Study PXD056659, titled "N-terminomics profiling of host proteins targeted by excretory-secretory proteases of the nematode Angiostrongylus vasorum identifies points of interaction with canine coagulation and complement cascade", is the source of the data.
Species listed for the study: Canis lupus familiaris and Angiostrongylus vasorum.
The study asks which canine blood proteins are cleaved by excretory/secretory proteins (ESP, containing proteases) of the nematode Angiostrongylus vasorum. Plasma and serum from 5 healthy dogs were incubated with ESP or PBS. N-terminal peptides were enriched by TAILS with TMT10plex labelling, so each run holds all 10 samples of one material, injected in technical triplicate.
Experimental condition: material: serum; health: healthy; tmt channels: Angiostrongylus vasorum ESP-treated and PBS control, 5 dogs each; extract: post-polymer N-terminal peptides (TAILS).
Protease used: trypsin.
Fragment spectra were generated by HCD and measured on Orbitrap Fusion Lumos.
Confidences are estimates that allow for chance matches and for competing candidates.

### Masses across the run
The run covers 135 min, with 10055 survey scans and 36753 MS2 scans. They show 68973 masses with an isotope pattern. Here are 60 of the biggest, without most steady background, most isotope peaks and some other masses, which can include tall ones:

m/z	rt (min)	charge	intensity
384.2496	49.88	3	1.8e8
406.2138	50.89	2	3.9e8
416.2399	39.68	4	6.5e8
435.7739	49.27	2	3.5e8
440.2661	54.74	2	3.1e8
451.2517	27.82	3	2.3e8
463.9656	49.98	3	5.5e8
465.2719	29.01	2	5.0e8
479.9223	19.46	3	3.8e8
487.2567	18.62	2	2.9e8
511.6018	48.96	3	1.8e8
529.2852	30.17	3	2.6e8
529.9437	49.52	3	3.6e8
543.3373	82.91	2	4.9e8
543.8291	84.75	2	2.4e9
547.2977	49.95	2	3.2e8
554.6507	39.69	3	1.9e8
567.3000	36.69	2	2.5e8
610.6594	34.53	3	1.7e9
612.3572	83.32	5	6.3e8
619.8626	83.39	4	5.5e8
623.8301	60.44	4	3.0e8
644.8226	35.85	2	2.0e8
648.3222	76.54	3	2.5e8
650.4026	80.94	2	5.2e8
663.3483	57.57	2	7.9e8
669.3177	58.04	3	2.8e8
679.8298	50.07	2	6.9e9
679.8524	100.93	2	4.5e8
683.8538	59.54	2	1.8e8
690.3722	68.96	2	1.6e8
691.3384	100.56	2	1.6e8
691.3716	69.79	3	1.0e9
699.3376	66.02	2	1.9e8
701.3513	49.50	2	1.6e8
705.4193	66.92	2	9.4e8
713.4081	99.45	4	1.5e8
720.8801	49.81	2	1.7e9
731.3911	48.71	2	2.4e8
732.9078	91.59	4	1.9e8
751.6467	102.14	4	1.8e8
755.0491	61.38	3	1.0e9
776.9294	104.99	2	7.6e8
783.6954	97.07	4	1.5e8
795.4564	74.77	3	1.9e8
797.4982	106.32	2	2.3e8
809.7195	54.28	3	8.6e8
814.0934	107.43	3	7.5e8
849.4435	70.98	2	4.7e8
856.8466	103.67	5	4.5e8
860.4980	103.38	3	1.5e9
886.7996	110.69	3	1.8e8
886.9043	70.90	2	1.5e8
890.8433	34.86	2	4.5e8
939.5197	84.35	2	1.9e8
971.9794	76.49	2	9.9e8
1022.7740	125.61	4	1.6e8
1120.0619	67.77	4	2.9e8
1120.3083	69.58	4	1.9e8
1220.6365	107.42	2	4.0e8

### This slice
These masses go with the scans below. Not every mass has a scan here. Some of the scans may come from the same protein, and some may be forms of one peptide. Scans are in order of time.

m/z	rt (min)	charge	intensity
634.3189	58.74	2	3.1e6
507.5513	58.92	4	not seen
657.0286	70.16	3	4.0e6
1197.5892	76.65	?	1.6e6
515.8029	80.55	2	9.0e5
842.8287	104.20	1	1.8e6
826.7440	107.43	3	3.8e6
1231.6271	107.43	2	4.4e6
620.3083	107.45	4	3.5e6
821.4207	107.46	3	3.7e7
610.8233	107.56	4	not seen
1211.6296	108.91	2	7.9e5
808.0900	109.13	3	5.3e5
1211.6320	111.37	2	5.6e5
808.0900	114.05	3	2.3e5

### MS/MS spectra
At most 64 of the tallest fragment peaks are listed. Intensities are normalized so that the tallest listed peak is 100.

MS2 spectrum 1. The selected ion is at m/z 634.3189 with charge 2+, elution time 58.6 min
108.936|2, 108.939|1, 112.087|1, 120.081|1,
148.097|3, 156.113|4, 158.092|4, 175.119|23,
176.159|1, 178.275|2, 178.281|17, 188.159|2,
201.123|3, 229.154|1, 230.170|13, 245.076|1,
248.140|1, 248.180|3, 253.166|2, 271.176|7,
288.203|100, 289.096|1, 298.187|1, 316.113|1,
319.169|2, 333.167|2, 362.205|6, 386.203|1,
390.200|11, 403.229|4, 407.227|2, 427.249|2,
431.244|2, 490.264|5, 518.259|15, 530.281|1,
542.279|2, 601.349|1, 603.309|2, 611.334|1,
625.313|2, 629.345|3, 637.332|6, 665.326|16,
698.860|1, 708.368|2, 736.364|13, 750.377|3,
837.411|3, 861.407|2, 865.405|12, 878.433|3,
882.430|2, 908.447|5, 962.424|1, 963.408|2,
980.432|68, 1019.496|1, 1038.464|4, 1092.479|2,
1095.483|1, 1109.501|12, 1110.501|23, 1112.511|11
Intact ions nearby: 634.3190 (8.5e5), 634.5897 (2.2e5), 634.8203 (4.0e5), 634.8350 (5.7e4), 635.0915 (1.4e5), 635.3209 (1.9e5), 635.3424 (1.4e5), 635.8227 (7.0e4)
Identified fragments: 175.119 (y1 +R), 288.203 (y2 +L), 403.229 (y3 +D), 603.309 (y5 +AE), 750.377 (y6 +F), 878.433 (y7 +Q), 390.200 (b1 +[+229.1629]-C[+57.0215]), 518.259 (b2 +Q), 665.326 (b3 +F), 736.364 (b4 +A), 865.405 (b5 +E), 980.432 (b6 +D), 158.092 (y1-17), 271.176 (y2-17), 386.203 (y3-17), 861.407 (y7-17), 962.424 (b6-18), 963.408 (b6-17), 362.205 (a1), 490.264 (a2), 637.332 (a3), 708.368 (a4), 837.411 (a5), 625.313 (parent-18(2+)), 245.076 (internal-ED), 316.113 (internal-AED), 112.087 (imm(R-17)), 120.081 (imm(F)), 230.170 (cleaved tag)
Leading candidate: [+229.1629]-C[+57.0215]QFAEDLR [0.99]
Source protein: C4a anaphylatoxin (LOC481722, A0A8P0PB17, Canis lupus)

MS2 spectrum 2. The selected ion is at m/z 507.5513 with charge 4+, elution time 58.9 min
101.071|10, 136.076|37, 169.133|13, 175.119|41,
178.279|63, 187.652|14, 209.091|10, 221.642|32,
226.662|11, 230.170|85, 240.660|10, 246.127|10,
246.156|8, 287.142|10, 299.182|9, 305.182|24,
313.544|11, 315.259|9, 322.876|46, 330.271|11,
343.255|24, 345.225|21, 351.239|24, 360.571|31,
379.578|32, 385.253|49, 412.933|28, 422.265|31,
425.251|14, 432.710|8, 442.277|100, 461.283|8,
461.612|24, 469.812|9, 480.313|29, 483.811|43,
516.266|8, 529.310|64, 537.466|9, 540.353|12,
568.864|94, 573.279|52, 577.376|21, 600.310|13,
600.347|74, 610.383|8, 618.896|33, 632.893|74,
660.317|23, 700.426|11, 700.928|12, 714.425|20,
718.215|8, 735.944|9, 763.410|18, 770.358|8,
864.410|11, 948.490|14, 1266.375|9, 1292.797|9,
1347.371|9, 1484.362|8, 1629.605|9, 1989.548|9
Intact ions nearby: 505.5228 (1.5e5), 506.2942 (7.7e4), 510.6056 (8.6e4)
Identified fragments: 175.119 (y1 +R), 246.156 (y2 +A), 345.225 (y3 +V), 442.277 (y4 +P), 221.642 (y4(2+)), 529.310 (y5 +S), 600.347 (y6 +A), 763.410 (y7 +Y), 948.490 (y9 +GQ), 343.255 (b1 +[+229.1629]-I), 480.313 (b2 +H), 240.660 (b2(2+)), 305.182 (b3(2+) +E), 483.811 (b4(2+) +K[+229.1629]), 322.876 (b4(3+)), 540.353 (b5(2+) +L), 360.571 (b5(3+)), 568.864 (b6(2+) +G), 379.578 (b6(3+)), 632.893 (b7(2+) +Q), 422.265 (b7(3+)), 714.425 (b8(2+) +Y), 425.251 (y4-17), 315.259 (a1), 101.071 (imm(Q)), 136.076 (imm(Y)), 230.170 (cleaved tag)
Leading candidate: [+229.1629]-IHEK[+229.1629]LGQYASPVAR [0.99]
Source protein: C4a anaphylatoxin (LOC481722, A0A8P0PB17, Canis lupus)

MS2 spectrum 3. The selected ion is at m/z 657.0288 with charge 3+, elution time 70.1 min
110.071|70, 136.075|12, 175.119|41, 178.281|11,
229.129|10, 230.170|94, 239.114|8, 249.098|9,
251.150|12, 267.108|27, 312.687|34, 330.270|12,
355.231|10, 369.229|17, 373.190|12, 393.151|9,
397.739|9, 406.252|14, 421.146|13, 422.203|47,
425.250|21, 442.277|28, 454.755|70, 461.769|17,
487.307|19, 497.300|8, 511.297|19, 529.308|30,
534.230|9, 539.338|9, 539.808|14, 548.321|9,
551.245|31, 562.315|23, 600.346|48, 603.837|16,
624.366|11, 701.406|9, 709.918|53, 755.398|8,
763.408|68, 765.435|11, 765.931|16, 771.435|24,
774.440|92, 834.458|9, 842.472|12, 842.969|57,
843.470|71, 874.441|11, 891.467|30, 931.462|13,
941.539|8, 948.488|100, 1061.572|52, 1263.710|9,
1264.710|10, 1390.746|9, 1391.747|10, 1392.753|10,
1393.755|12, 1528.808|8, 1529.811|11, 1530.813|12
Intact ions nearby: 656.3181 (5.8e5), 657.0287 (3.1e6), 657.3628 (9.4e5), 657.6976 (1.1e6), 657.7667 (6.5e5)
Compared with scan 2, the neutral mass is about 58.11 Da lighter. Shared peaks include scan 2's y1, y4, y5, y6, y7 and y9. Shifted by that mass, divided by the ion's charge: scan 2's b4(2+) to 454.755 (b5(2+) here), b5(2+) to 511.297 (b6(2+) here), b6(2+) to 539.808 (b7(2+) here), b7(2+) to 603.837 (b8(2+) here).
Identified fragments: 175.119 (y1 +R), 442.277 (y4 +PVA), 529.308 (y5 +S), 600.346 (y6 +A), 763.408 (y7 +Y), 891.467 (y8 +Q), 948.488 (y9 +G), 1061.572 (y10 +L), 454.755 (b5(2+)), 511.297 (b6(2+) +L), 539.808 (b7(2+) +G), 603.837 (b8(2+) +Q), 229.129 (y2-17), 425.250 (y4-17), 874.441 (y8-17), 931.462 (y9-17), 755.398 (b11-18(2+)), 239.114 (internal-HE-28), 249.098 (internal-HE-18), 251.150 (internal-IH), 267.108 (internal-HE), 110.071 (imm(H)), 136.075 (imm(Y)), 230.170 (cleaved tag)
Leading candidate: [+229.1629]-AIHEK[+100.0160]LGQYASPVAR [0.90]
Source protein: C4a anaphylatoxin (LOC481722, A0A8P0PB17, Canis lupus)

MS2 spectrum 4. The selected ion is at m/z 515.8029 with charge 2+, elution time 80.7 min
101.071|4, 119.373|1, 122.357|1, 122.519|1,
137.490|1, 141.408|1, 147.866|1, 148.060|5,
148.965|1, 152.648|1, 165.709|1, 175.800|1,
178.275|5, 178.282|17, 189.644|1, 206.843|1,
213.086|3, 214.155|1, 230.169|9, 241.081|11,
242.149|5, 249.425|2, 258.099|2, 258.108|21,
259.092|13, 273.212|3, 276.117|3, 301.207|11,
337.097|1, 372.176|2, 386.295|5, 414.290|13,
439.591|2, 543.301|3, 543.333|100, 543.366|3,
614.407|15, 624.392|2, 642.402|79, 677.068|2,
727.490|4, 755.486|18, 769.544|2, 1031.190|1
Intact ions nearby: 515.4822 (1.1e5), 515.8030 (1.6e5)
Identified fragments: 148.060 (y1 +E), 276.117 (y2 +Q), 301.207 (b1 +[+229.1629]-A), 414.290 (b2 +L), 543.333 (b3 +E), 642.402 (b4 +V), 755.486 (b5 +L), 258.108 (y2-18), 259.092 (y2-17), 372.176 (y3-17), 624.392 (b4-18), 273.212 (a1), 386.295 (a2), 614.407 (a4), 727.490 (a5), 214.155 (internal-LQ-28), 242.149 (internal-LQ), 101.071 (imm(Q)), 230.169 (cleaved tag)
Leading candidate: [+229.1629]-ALEVLQE [0.99]
Source protein: C4a anaphylatoxin (LOC481722, A0A8P0PB17, Canis lupus)

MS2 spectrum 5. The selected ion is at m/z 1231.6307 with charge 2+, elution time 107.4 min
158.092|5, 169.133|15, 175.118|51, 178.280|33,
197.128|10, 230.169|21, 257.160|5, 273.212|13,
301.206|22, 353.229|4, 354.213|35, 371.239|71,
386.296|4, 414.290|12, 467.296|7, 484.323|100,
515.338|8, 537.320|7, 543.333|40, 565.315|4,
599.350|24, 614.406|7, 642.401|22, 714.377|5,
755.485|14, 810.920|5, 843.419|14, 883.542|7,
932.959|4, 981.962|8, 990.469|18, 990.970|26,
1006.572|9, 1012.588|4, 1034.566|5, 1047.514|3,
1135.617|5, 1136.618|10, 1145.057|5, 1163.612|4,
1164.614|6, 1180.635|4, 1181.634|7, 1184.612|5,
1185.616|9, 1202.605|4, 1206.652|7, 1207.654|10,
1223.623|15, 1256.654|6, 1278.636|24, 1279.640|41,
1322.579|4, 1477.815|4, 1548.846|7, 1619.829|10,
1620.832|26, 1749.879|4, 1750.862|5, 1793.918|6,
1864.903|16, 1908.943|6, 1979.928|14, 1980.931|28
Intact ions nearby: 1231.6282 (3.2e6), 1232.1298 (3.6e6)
Compared with scan 4, this peptide measures about 1431.66 Da heavier. The peaks in common include that scan's b1, b2, b3, b4 and b5.
Identified fragments: 175.118 (y1 +R), 371.239 (y3 +PV), 484.323 (y4 +I), 599.350 (y5 +D), 714.377 (y6 +D), 843.419 (y7 +E), 1184.612 (y10 +LID), 301.206 (b1 +[+229.1629]-A), 414.290 (b2 +L), 543.333 (b3 +E), 642.401 (b4 +V), 755.485 (b5 +L), 883.542 (b6 +Q), 1034.566 (b7 +E[+21.9819]), 1163.612 (b8 +E), 1278.636 (b9 +D), 1619.829 (b12 +LID), 158.092 (y1-17), 257.160 (y2-17), 353.229 (y3-18), 354.213 (y3-17), 467.296 (y4-17), 273.212 (a1), 386.296 (a2), 515.338 (a3), 614.406 (a4), 1006.572 (a7), 1135.617 (a8), 169.133 (internal-PV-28), 197.128 (internal-PV), 230.169 (cleaved tag), 1164.614 (b8+i)
Leading candidate: [+229.1629]-ALEVLQEEDLIDEDDIPVR plus a sodium ion in place of a proton (+21.982 Da), site not determined [0.90]
Source protein: C4a anaphylatoxin (LOC481722, A0A8P0PB17, Canis lupus)

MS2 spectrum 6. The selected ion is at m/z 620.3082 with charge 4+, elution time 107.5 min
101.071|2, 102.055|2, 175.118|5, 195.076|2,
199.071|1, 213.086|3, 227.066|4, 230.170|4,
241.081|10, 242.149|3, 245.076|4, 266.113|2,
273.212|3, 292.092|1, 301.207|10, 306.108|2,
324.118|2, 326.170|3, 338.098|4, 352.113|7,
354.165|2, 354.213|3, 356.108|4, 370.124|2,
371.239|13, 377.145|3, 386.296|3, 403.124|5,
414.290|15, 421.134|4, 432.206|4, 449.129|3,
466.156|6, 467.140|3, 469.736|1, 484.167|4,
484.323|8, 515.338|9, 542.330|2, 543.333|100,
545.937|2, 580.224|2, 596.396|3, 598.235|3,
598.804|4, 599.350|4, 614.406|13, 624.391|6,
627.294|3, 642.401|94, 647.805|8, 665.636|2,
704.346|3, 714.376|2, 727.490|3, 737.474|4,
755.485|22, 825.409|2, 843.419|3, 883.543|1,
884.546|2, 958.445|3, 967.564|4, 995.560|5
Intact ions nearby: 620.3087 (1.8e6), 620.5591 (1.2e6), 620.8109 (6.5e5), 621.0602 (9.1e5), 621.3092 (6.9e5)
Relative to scan 5, the neutral mass is about 15.96 Da heavier. Recurring here: that scan's b5, b6, y1, y3, y4, y5, y6 and y7.
Identified fragments: 175.118 (y1 +R), 371.239 (y3 +PV), 484.323 (y4 +I), 599.350 (y5 +D), 714.376 (y6 +D), 843.419 (y7 +E), 958.445 (y8 +D), 301.207 (b1 +[+229.1629]-A), 414.290 (b2 +L), 543.333 (b3 +E), 642.401 (b4 +V), 755.485 (b5 +L), 883.543 (b6 +Q), 354.213 (y3-17), 825.409 (y7-18), 624.391 (b4-18), 737.474 (b5-18), 273.212 (a1), 386.296 (a2), 515.338 (a3), 614.406 (a4), 727.490 (a5), 227.066 (internal-ED-18), 242.149 (internal-LQ), 245.076 (internal-ED), 326.170 (internal-DIP), 101.071 (imm(Q)), 102.055 (imm(E)), 230.170 (cleaved tag)
Leading candidate: [+229.1629]-ALEVLQEEDLIDEDDIPVR and a calcium ion in place of two protons (+37.947 Da), position not fixed by the fragments [0.90]
Source protein: C4a anaphylatoxin (LOC481722, A0A8P0PB17, Canis lupus)

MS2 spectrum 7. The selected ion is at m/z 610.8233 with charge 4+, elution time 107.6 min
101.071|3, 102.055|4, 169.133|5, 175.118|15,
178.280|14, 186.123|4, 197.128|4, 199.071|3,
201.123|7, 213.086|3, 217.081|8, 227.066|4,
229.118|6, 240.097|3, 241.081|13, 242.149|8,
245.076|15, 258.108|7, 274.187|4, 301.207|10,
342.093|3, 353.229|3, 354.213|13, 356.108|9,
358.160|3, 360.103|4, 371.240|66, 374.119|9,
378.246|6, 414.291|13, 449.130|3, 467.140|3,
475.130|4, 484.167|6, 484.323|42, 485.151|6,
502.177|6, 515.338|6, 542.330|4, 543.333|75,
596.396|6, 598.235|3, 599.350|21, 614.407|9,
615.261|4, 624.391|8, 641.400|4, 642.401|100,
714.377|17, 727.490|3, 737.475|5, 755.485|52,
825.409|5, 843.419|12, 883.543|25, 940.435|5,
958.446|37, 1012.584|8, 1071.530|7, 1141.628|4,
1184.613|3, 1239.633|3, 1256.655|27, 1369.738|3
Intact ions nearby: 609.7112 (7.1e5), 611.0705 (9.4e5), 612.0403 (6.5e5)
Relative to scan 5, this peptide measures about 21.98 Da lighter. The peaks in common include scan 5's b6, y1, y3, y4, y5, y6, y7 and y10. Shifted by that mass: that scan's b7 to 1012.584, b8 to 1141.628, b9 to 1256.655.
Identified fragments: 175.118 (y1 +R), 274.187 (y2 +V), 371.240 (y3 +P), 186.123 (y3(2+)), 484.323 (y4 +I), 599.350 (y5 +D), 714.377 (y6 +D), 843.419 (y7 +E), 958.446 (y8 +D), 1071.530 (y9 +I), 1184.613 (y10 +L), 301.207 (b1 +[+229.1629]-A), 414.291 (b2 +L), 543.333 (b3 +E), 642.401 (b4 +V), 755.485 (b5 +L), 883.543 (b6 +Q), 1012.584 (b7 +E), 1141.628 (b8 +E), 1256.655 (b9 +D), 1369.738 (b10 +L), 353.229 (y3-18), 354.213 (y3-17), 825.409 (y7-18), 940.435 (y8-18), 624.391 (b4-18), 737.475 (b5-18), 1239.633 (b9-17), 515.338 (a3), 614.407 (a4), 727.490 (a5), 169.133 (internal-PV-28), 197.128 (internal-PV), 201.123 (internal-EV-28), 217.081 (internal-ED-28), 227.066 (internal-ED-18), 229.118 (internal-EV), 240.097 (internal-QE-18), 242.149 (internal-LQ), 245.076 (internal-ED), 258.108 (internal-QE), 342.093 (internal-DED-18), 356.108 (internal-EED-18), 358.160 (internal-EDL), 360.103 (internal-DED), 374.119 (internal-EED), 475.130 (internal-DEDD), 502.177 (internal-QEED), 101.071 (imm(Q)), 102.055 (imm(E))
Leading candidate: [+229.1629]-ALEVLQEEDLIDEDDIPVR [0.99]
Source protein: C4a anaphylatoxin (LOC481722, A0A8P0PB17, Canis lupus)

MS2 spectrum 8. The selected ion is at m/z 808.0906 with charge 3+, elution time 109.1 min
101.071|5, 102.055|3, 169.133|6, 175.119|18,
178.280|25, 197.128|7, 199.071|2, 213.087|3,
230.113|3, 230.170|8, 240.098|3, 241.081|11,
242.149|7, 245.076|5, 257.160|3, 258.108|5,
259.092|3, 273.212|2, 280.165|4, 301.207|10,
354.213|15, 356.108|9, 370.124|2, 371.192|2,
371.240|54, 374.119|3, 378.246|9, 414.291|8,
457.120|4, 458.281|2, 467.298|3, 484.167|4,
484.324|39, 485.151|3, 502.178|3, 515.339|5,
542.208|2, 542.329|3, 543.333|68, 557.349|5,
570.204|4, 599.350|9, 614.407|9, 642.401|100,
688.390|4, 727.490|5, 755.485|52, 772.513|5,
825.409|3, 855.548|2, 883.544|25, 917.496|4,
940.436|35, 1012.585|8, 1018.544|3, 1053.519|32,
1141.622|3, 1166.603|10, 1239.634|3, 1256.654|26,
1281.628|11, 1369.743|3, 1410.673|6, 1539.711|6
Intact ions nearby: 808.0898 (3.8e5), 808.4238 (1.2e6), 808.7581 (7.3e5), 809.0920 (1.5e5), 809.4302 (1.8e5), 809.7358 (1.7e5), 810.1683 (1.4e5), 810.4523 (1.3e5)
Identified fragments: 175.119 (y1 +R), 371.240 (y3 +PV), 484.324 (y4 +I), 599.350 (y5 +D), 825.409 (y7 +ED[-18.0106]), 940.436 (y8 +D), 1053.519 (y9 +I), 1166.603 (y10 +L), 1281.628 (y11 +D), 1410.673 (y12 +E), 1539.711 (y13 +E), 301.207 (b1 +[+229.1629]-A), 414.291 (b2 +L), 543.333 (b3 +E), 642.401 (b4 +V), 755.485 (b5 +L), 883.544 (b6 +Q), 1012.585 (b7 +E), 1141.622 (b8 +E), 1256.654 (b9 +D), 1369.743 (b10 +L), 257.160 (y2-17), 354.213 (y3-17), 467.298 (y4-17), 1239.634 (b9-17), 273.212 (a1), 515.339 (a3), 614.407 (a4), 727.490 (a5), 855.548 (a6), 169.133 (internal-PV-28), 197.128 (internal-PV), 230.113 (internal-QE-28), 240.098 (internal-QE-18), 241.081 (internal-EE-18), 242.149 (internal-LQ), 245.076 (internal-ED), 258.108 (internal-QE), 259.092 (internal-EE), 356.108 (internal-EED-18), 371.192 (internal-LQE), 374.119 (internal-EED), 457.120 (internal-DED[-18.0106]D), 502.178 (internal-QEED), 101.071 (imm(Q)), 102.055 (imm(E)), 230.170 (cleaved tag)
Leading candidate: [+229.1629]-ALEVLQEEDLIDED[-18.0106]DIPVR [0.40] or [+229.1629]-ALEVLQEEDLID[-18.0106]EDDIPVR [0.30] or [+229.1629]-ALEVLQEEDLIDE[-18.0106]DDIPVR [0.20]
Localization is not certain.
Source protein: C4a anaphylatoxin (LOC481722, A0A8P0PB17, Canis lupus)

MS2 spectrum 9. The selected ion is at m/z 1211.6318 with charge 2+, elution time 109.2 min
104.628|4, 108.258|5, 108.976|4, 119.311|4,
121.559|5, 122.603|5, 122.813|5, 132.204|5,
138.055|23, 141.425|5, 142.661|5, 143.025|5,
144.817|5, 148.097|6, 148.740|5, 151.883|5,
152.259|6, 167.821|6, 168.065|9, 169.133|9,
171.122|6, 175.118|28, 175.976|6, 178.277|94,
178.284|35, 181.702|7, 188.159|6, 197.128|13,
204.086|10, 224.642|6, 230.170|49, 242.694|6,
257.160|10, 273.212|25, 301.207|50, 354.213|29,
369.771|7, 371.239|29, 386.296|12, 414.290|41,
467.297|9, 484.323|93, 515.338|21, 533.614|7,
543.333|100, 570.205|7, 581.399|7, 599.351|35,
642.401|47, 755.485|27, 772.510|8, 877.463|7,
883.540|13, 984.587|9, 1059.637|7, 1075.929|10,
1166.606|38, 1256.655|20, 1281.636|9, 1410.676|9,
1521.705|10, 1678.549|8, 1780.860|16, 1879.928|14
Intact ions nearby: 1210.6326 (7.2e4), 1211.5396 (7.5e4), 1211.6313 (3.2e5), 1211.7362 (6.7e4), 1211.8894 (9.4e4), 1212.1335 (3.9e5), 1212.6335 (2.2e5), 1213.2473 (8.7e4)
Identified fragments: 175.118 (y1 +R), 371.239 (y3 +PV), 484.323 (y4 +I), 599.351 (y5 +D), 1166.606 (y10), 1281.636 (y11 +D), 1410.676 (y12 +E), 1780.860 (y15 +LQE), 1879.928 (y16 +V), 301.207 (b1 +[+229.1629]-A), 414.290 (b2 +L), 543.333 (b3 +E), 642.401 (b4 +V), 755.485 (b5 +L), 883.540 (b6 +Q), 1256.655 (b9 +EED), 257.160 (y2-17), 354.213 (y3-17), 467.297 (y4-17), 1521.705 (y13-18), 273.212 (a1), 386.296 (a2), 515.338 (a3), 169.133 (internal-PV-28), 197.128 (internal-PV), 230.170 (cleaved tag)
Leading candidate: [+229.1629]-ALEVLQEEDLID[-18.0106]EDDIPVR [0.35] or [+229.1629]-ALEVLQEEDLIDED[-18.0106]DIPVR [0.35] or [+229.1629]-ALEVLQEEDLIDE[-18.0106]DDIPVR [0.20]
Localization is not certain.
Source protein: C4a anaphylatoxin (LOC481722, A0A8P0PB17, Canis lupus)

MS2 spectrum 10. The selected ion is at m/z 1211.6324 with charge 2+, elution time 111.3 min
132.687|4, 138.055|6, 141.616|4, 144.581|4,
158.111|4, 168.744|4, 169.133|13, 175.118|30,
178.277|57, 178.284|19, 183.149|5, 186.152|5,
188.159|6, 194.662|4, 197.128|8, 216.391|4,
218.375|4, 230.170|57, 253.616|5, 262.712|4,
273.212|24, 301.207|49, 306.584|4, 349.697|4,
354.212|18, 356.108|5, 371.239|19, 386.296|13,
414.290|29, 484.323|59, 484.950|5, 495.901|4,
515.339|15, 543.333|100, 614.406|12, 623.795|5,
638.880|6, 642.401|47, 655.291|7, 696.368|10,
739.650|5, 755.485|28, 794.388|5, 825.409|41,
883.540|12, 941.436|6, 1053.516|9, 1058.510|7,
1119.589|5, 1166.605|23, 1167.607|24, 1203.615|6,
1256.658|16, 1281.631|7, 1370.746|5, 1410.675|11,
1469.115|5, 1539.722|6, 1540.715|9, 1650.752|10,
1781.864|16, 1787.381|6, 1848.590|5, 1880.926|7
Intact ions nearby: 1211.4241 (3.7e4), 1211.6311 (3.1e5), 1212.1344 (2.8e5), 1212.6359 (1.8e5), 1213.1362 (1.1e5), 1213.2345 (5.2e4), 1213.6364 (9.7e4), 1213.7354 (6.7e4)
Identified fragments: 175.118 (y1 +R), 371.239 (y3 +PV), 484.323 (y4 +I), 696.368 (y6 +D[-18.0106]D), 825.409 (y7 +E), 1053.516 (y9 +ID), 1166.605 (y10 +L), 1281.631 (y11 +D), 1410.675 (y12 +E), 1539.722 (y13 +E), 301.207 (b1 +[+229.1629]-A), 414.290 (b2 +L), 543.333 (b3 +E), 642.401 (b4 +V), 755.485 (b5 +L), 883.540 (b6 +Q), 1256.658 (b9 +EED), 354.212 (y3-17), 1650.752 (y14-17), 273.212 (a1), 386.296 (a2), 515.339 (a3), 614.406 (a4), 169.133 (internal-PV-28), 197.128 (internal-PV), 230.170 (cleaved tag), 1167.607 (y10+i), 1540.715 (y13+i)
Leading candidate: [+229.1629]-ALEVLQEEDLIDED[-18.0106]DIPVR [0.45] or [+229.1629]-ALEVLQEEDLIDEDD[-18.0106]IPVR [0.45] or none of these [0.10]
Localization is not certain.
Source protein: C4a anaphylatoxin (LOC481722, A0A8P0PB17, Canis lupus)

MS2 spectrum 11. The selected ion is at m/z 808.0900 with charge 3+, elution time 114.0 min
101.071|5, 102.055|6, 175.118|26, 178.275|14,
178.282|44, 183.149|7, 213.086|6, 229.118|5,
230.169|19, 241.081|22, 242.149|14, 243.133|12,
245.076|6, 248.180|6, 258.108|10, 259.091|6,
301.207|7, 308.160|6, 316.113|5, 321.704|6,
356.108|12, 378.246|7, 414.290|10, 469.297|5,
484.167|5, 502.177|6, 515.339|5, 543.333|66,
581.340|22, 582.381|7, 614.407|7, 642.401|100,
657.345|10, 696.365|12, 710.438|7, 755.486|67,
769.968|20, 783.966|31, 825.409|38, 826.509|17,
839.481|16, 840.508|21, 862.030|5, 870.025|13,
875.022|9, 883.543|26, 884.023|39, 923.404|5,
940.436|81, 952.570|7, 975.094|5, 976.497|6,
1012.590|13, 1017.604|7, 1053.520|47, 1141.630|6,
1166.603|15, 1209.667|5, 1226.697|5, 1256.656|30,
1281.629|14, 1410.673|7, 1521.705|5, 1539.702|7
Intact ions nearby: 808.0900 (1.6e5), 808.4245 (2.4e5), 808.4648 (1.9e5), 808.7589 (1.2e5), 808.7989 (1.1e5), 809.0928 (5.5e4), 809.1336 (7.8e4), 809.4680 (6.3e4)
Against scan 7, this peptide measures about 18.02 Da lighter. Shared peaks include that scan's b3, b4, b5, b6, b7, b8, b9 and y1. Moved by the same mass: that scan's y5 to 581.340, y6 to 696.365, y7 to 825.409, y8 to 940.436, y9 to 1053.520.
Identified fragments: 175.118 (y1 +R), 581.340 (y5), 696.365 (y6 +D), 825.409 (y7 +E), 940.436 (y8 +D), 1053.520 (y9 +I), 1166.603 (y10 +L), 1281.629 (y11 +D), 1410.673 (y12 +E), 1539.702 (y13 +E), 301.207 (b1 +[+229.1629]-A), 414.290 (b2 +L), 543.333 (b3 +E), 642.401 (b4 +V), 755.486 (b5 +L), 883.543 (b6 +Q), 1012.590 (b7 +E), 1141.630 (b8 +E), 1256.656 (b9 +D), 923.404 (y8-17), 1521.705 (y13-18), 515.339 (a3), 614.407 (a4), 229.118 (internal-EV), 241.081 (internal-EE-18), 242.149 (internal-LQ), 243.133 (internal-LE), 245.076 (internal-ED), 258.108 (internal-QE), 259.091 (internal-EE), 308.160 (internal-D[-18.0106]IP), 502.177 (internal-QEED), 101.071 (imm(Q)), 102.055 (imm(E)), 230.169 (cleaved tag)
Leading candidate: [+229.1629]-ALEVLQEEDLIDEDD[-18.0106]IPVR [0.85] or none of these [0.15]
Source protein: C4a anaphylatoxin (LOC481722, A0A8P0PB17, Canis lupus)

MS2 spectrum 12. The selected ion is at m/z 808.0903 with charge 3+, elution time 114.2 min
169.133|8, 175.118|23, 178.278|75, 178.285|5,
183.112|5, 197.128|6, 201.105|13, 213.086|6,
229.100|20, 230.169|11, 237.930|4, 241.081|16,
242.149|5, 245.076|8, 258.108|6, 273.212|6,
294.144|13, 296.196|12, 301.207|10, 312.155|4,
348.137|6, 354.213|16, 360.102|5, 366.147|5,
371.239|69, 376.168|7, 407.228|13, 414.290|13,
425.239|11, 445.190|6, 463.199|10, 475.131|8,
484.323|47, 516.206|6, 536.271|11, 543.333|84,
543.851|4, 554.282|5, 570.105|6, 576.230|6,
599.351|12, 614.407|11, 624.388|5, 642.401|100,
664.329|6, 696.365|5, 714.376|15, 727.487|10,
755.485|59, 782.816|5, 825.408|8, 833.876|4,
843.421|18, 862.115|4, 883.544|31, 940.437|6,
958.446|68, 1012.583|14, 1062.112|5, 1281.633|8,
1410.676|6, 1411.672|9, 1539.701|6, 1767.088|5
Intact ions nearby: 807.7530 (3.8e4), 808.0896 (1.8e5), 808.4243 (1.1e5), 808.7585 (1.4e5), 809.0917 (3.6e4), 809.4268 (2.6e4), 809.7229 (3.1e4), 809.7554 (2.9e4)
The same precursor as scan 11 and at about the same time. A modification may sit on another residue here, which would move the fragments between the two sites. Shared peaks include scan 11's b3, b4, b5, b6, b7, y1, y11 and y12.
Identified fragments: 175.118 (y1 +R), 371.239 (y3 +PV), 484.323 (y4 +I), 599.351 (y5 +D), 714.376 (y6 +D), 843.421 (y7 +E), 958.446 (y8 +D), 536.271 (y9(2+) +I), 1281.633 (y11 +D[-18.0106]L), 1410.676 (y12 +E), 301.207 (b1 +[+229.1629]-A), 414.290 (b2 +L), 543.333 (b3 +E), 642.401 (b4 +V), 755.485 (b5 +L), 883.544 (b6 +Q), 1012.583 (b7 +E), 354.213 (y3-17), 696.365 (y6-18), 825.408 (y7-18), 940.437 (y8-18), 624.388 (b4-18), 273.212 (a1), 614.407 (a4), 727.487 (a5), 169.133 (internal-PV-28), 197.128 (internal-PV), 242.149 (internal-LQ), 245.076 (internal-DE), 258.108 (internal-QE), 360.102 (internal-DED), 425.239 (internal-DIPV), 475.131 (internal-DEDD), 230.169 (cleaved tag), 1411.672 (y12+i)
Leading candidate: [+229.1629]-ALEVLQEED[-18.0106]LIDEDDIPVR [0.75] or [+229.1629]-ALEVLQEE[-18.0106]DLIDEDDIPVR [0.10] or none of these [0.15]
Localization is not certain.
Source protein: C4a anaphylatoxin (LOC481722, A0A8P0PB17, Canis lupus)

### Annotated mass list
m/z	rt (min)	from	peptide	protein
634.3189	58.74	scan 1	[+229.1629]-C[+57.0215]QFAEDLR	C4a anaphylatoxin (A0A8P0PB17)
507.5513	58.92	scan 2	[+229.1629]-IHEK[+229.1629]LGQYASPVAR	C4a anaphylatoxin (A0A8P0PB17)
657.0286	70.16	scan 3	[+229.1629]-AIHEK[+100.0160]LGQYASPVAR	C4a anaphylatoxin (A0A8P0PB17)
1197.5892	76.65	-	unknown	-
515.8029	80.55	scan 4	[+229.1629]-ALEVLQE	C4a anaphylatoxin (A0A8P0PB17)
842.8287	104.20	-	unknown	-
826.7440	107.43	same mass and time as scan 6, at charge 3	[+229.1629]-ALEVLQEEDLIDEDDIPVR with a calcium ion in place of two protons (+37.947 Da); the site is not settled	C4a anaphylatoxin (A0A8P0PB17)
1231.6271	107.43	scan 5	[+229.1629]-ALEVLQEEDLIDEDDIPVR plus a sodium ion in place of a proton (+21.982 Da), site not determined	C4a anaphylatoxin (A0A8P0PB17)
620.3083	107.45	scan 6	[+229.1629]-ALEVLQEEDLIDEDDIPVR + a calcium ion in place of two protons (+37.947 Da) (site open)	C4a anaphylatoxin (A0A8P0PB17)
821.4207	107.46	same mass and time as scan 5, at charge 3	[+229.1629]-ALEVLQEEDLIDEDDIPVR, carrying a sodium ion in place of a proton (+21.982 Da) at an undetermined site	C4a anaphylatoxin (A0A8P0PB17)
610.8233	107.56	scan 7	[+229.1629]-ALEVLQEEDLIDEDDIPVR	C4a anaphylatoxin (A0A8P0PB17)
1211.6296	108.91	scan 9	[+229.1629]-ALEVLQEEDLID[-18.0106]EDDIPVR (site uncertain)	C4a anaphylatoxin (A0A8P0PB17)
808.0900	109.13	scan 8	[+229.1629]-ALEVLQEEDLIDED[-18.0106]DIPVR (site uncertain)	C4a anaphylatoxin (A0A8P0PB17)
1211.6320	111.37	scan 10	[+229.1629]-ALEVLQEEDLIDED[-18.0106]DIPVR (site uncertain)	C4a anaphylatoxin (A0A8P0PB17)
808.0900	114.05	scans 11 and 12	[+229.1629]-ALEVLQEEDLIDEDD[-18.0106]IPVR	C4a anaphylatoxin (A0A8P0PB17)

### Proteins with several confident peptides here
- Scans 1, 2, 3, 4, 5, 6, 7, 8, 9, 10, 11 and 12: 5 peptides of C4a anaphylatoxin (LOC481722, A0A8P0PB17, Canis lupus). These scans cover residues 840-854, 890-897 and 911-929 of its 1898 residues.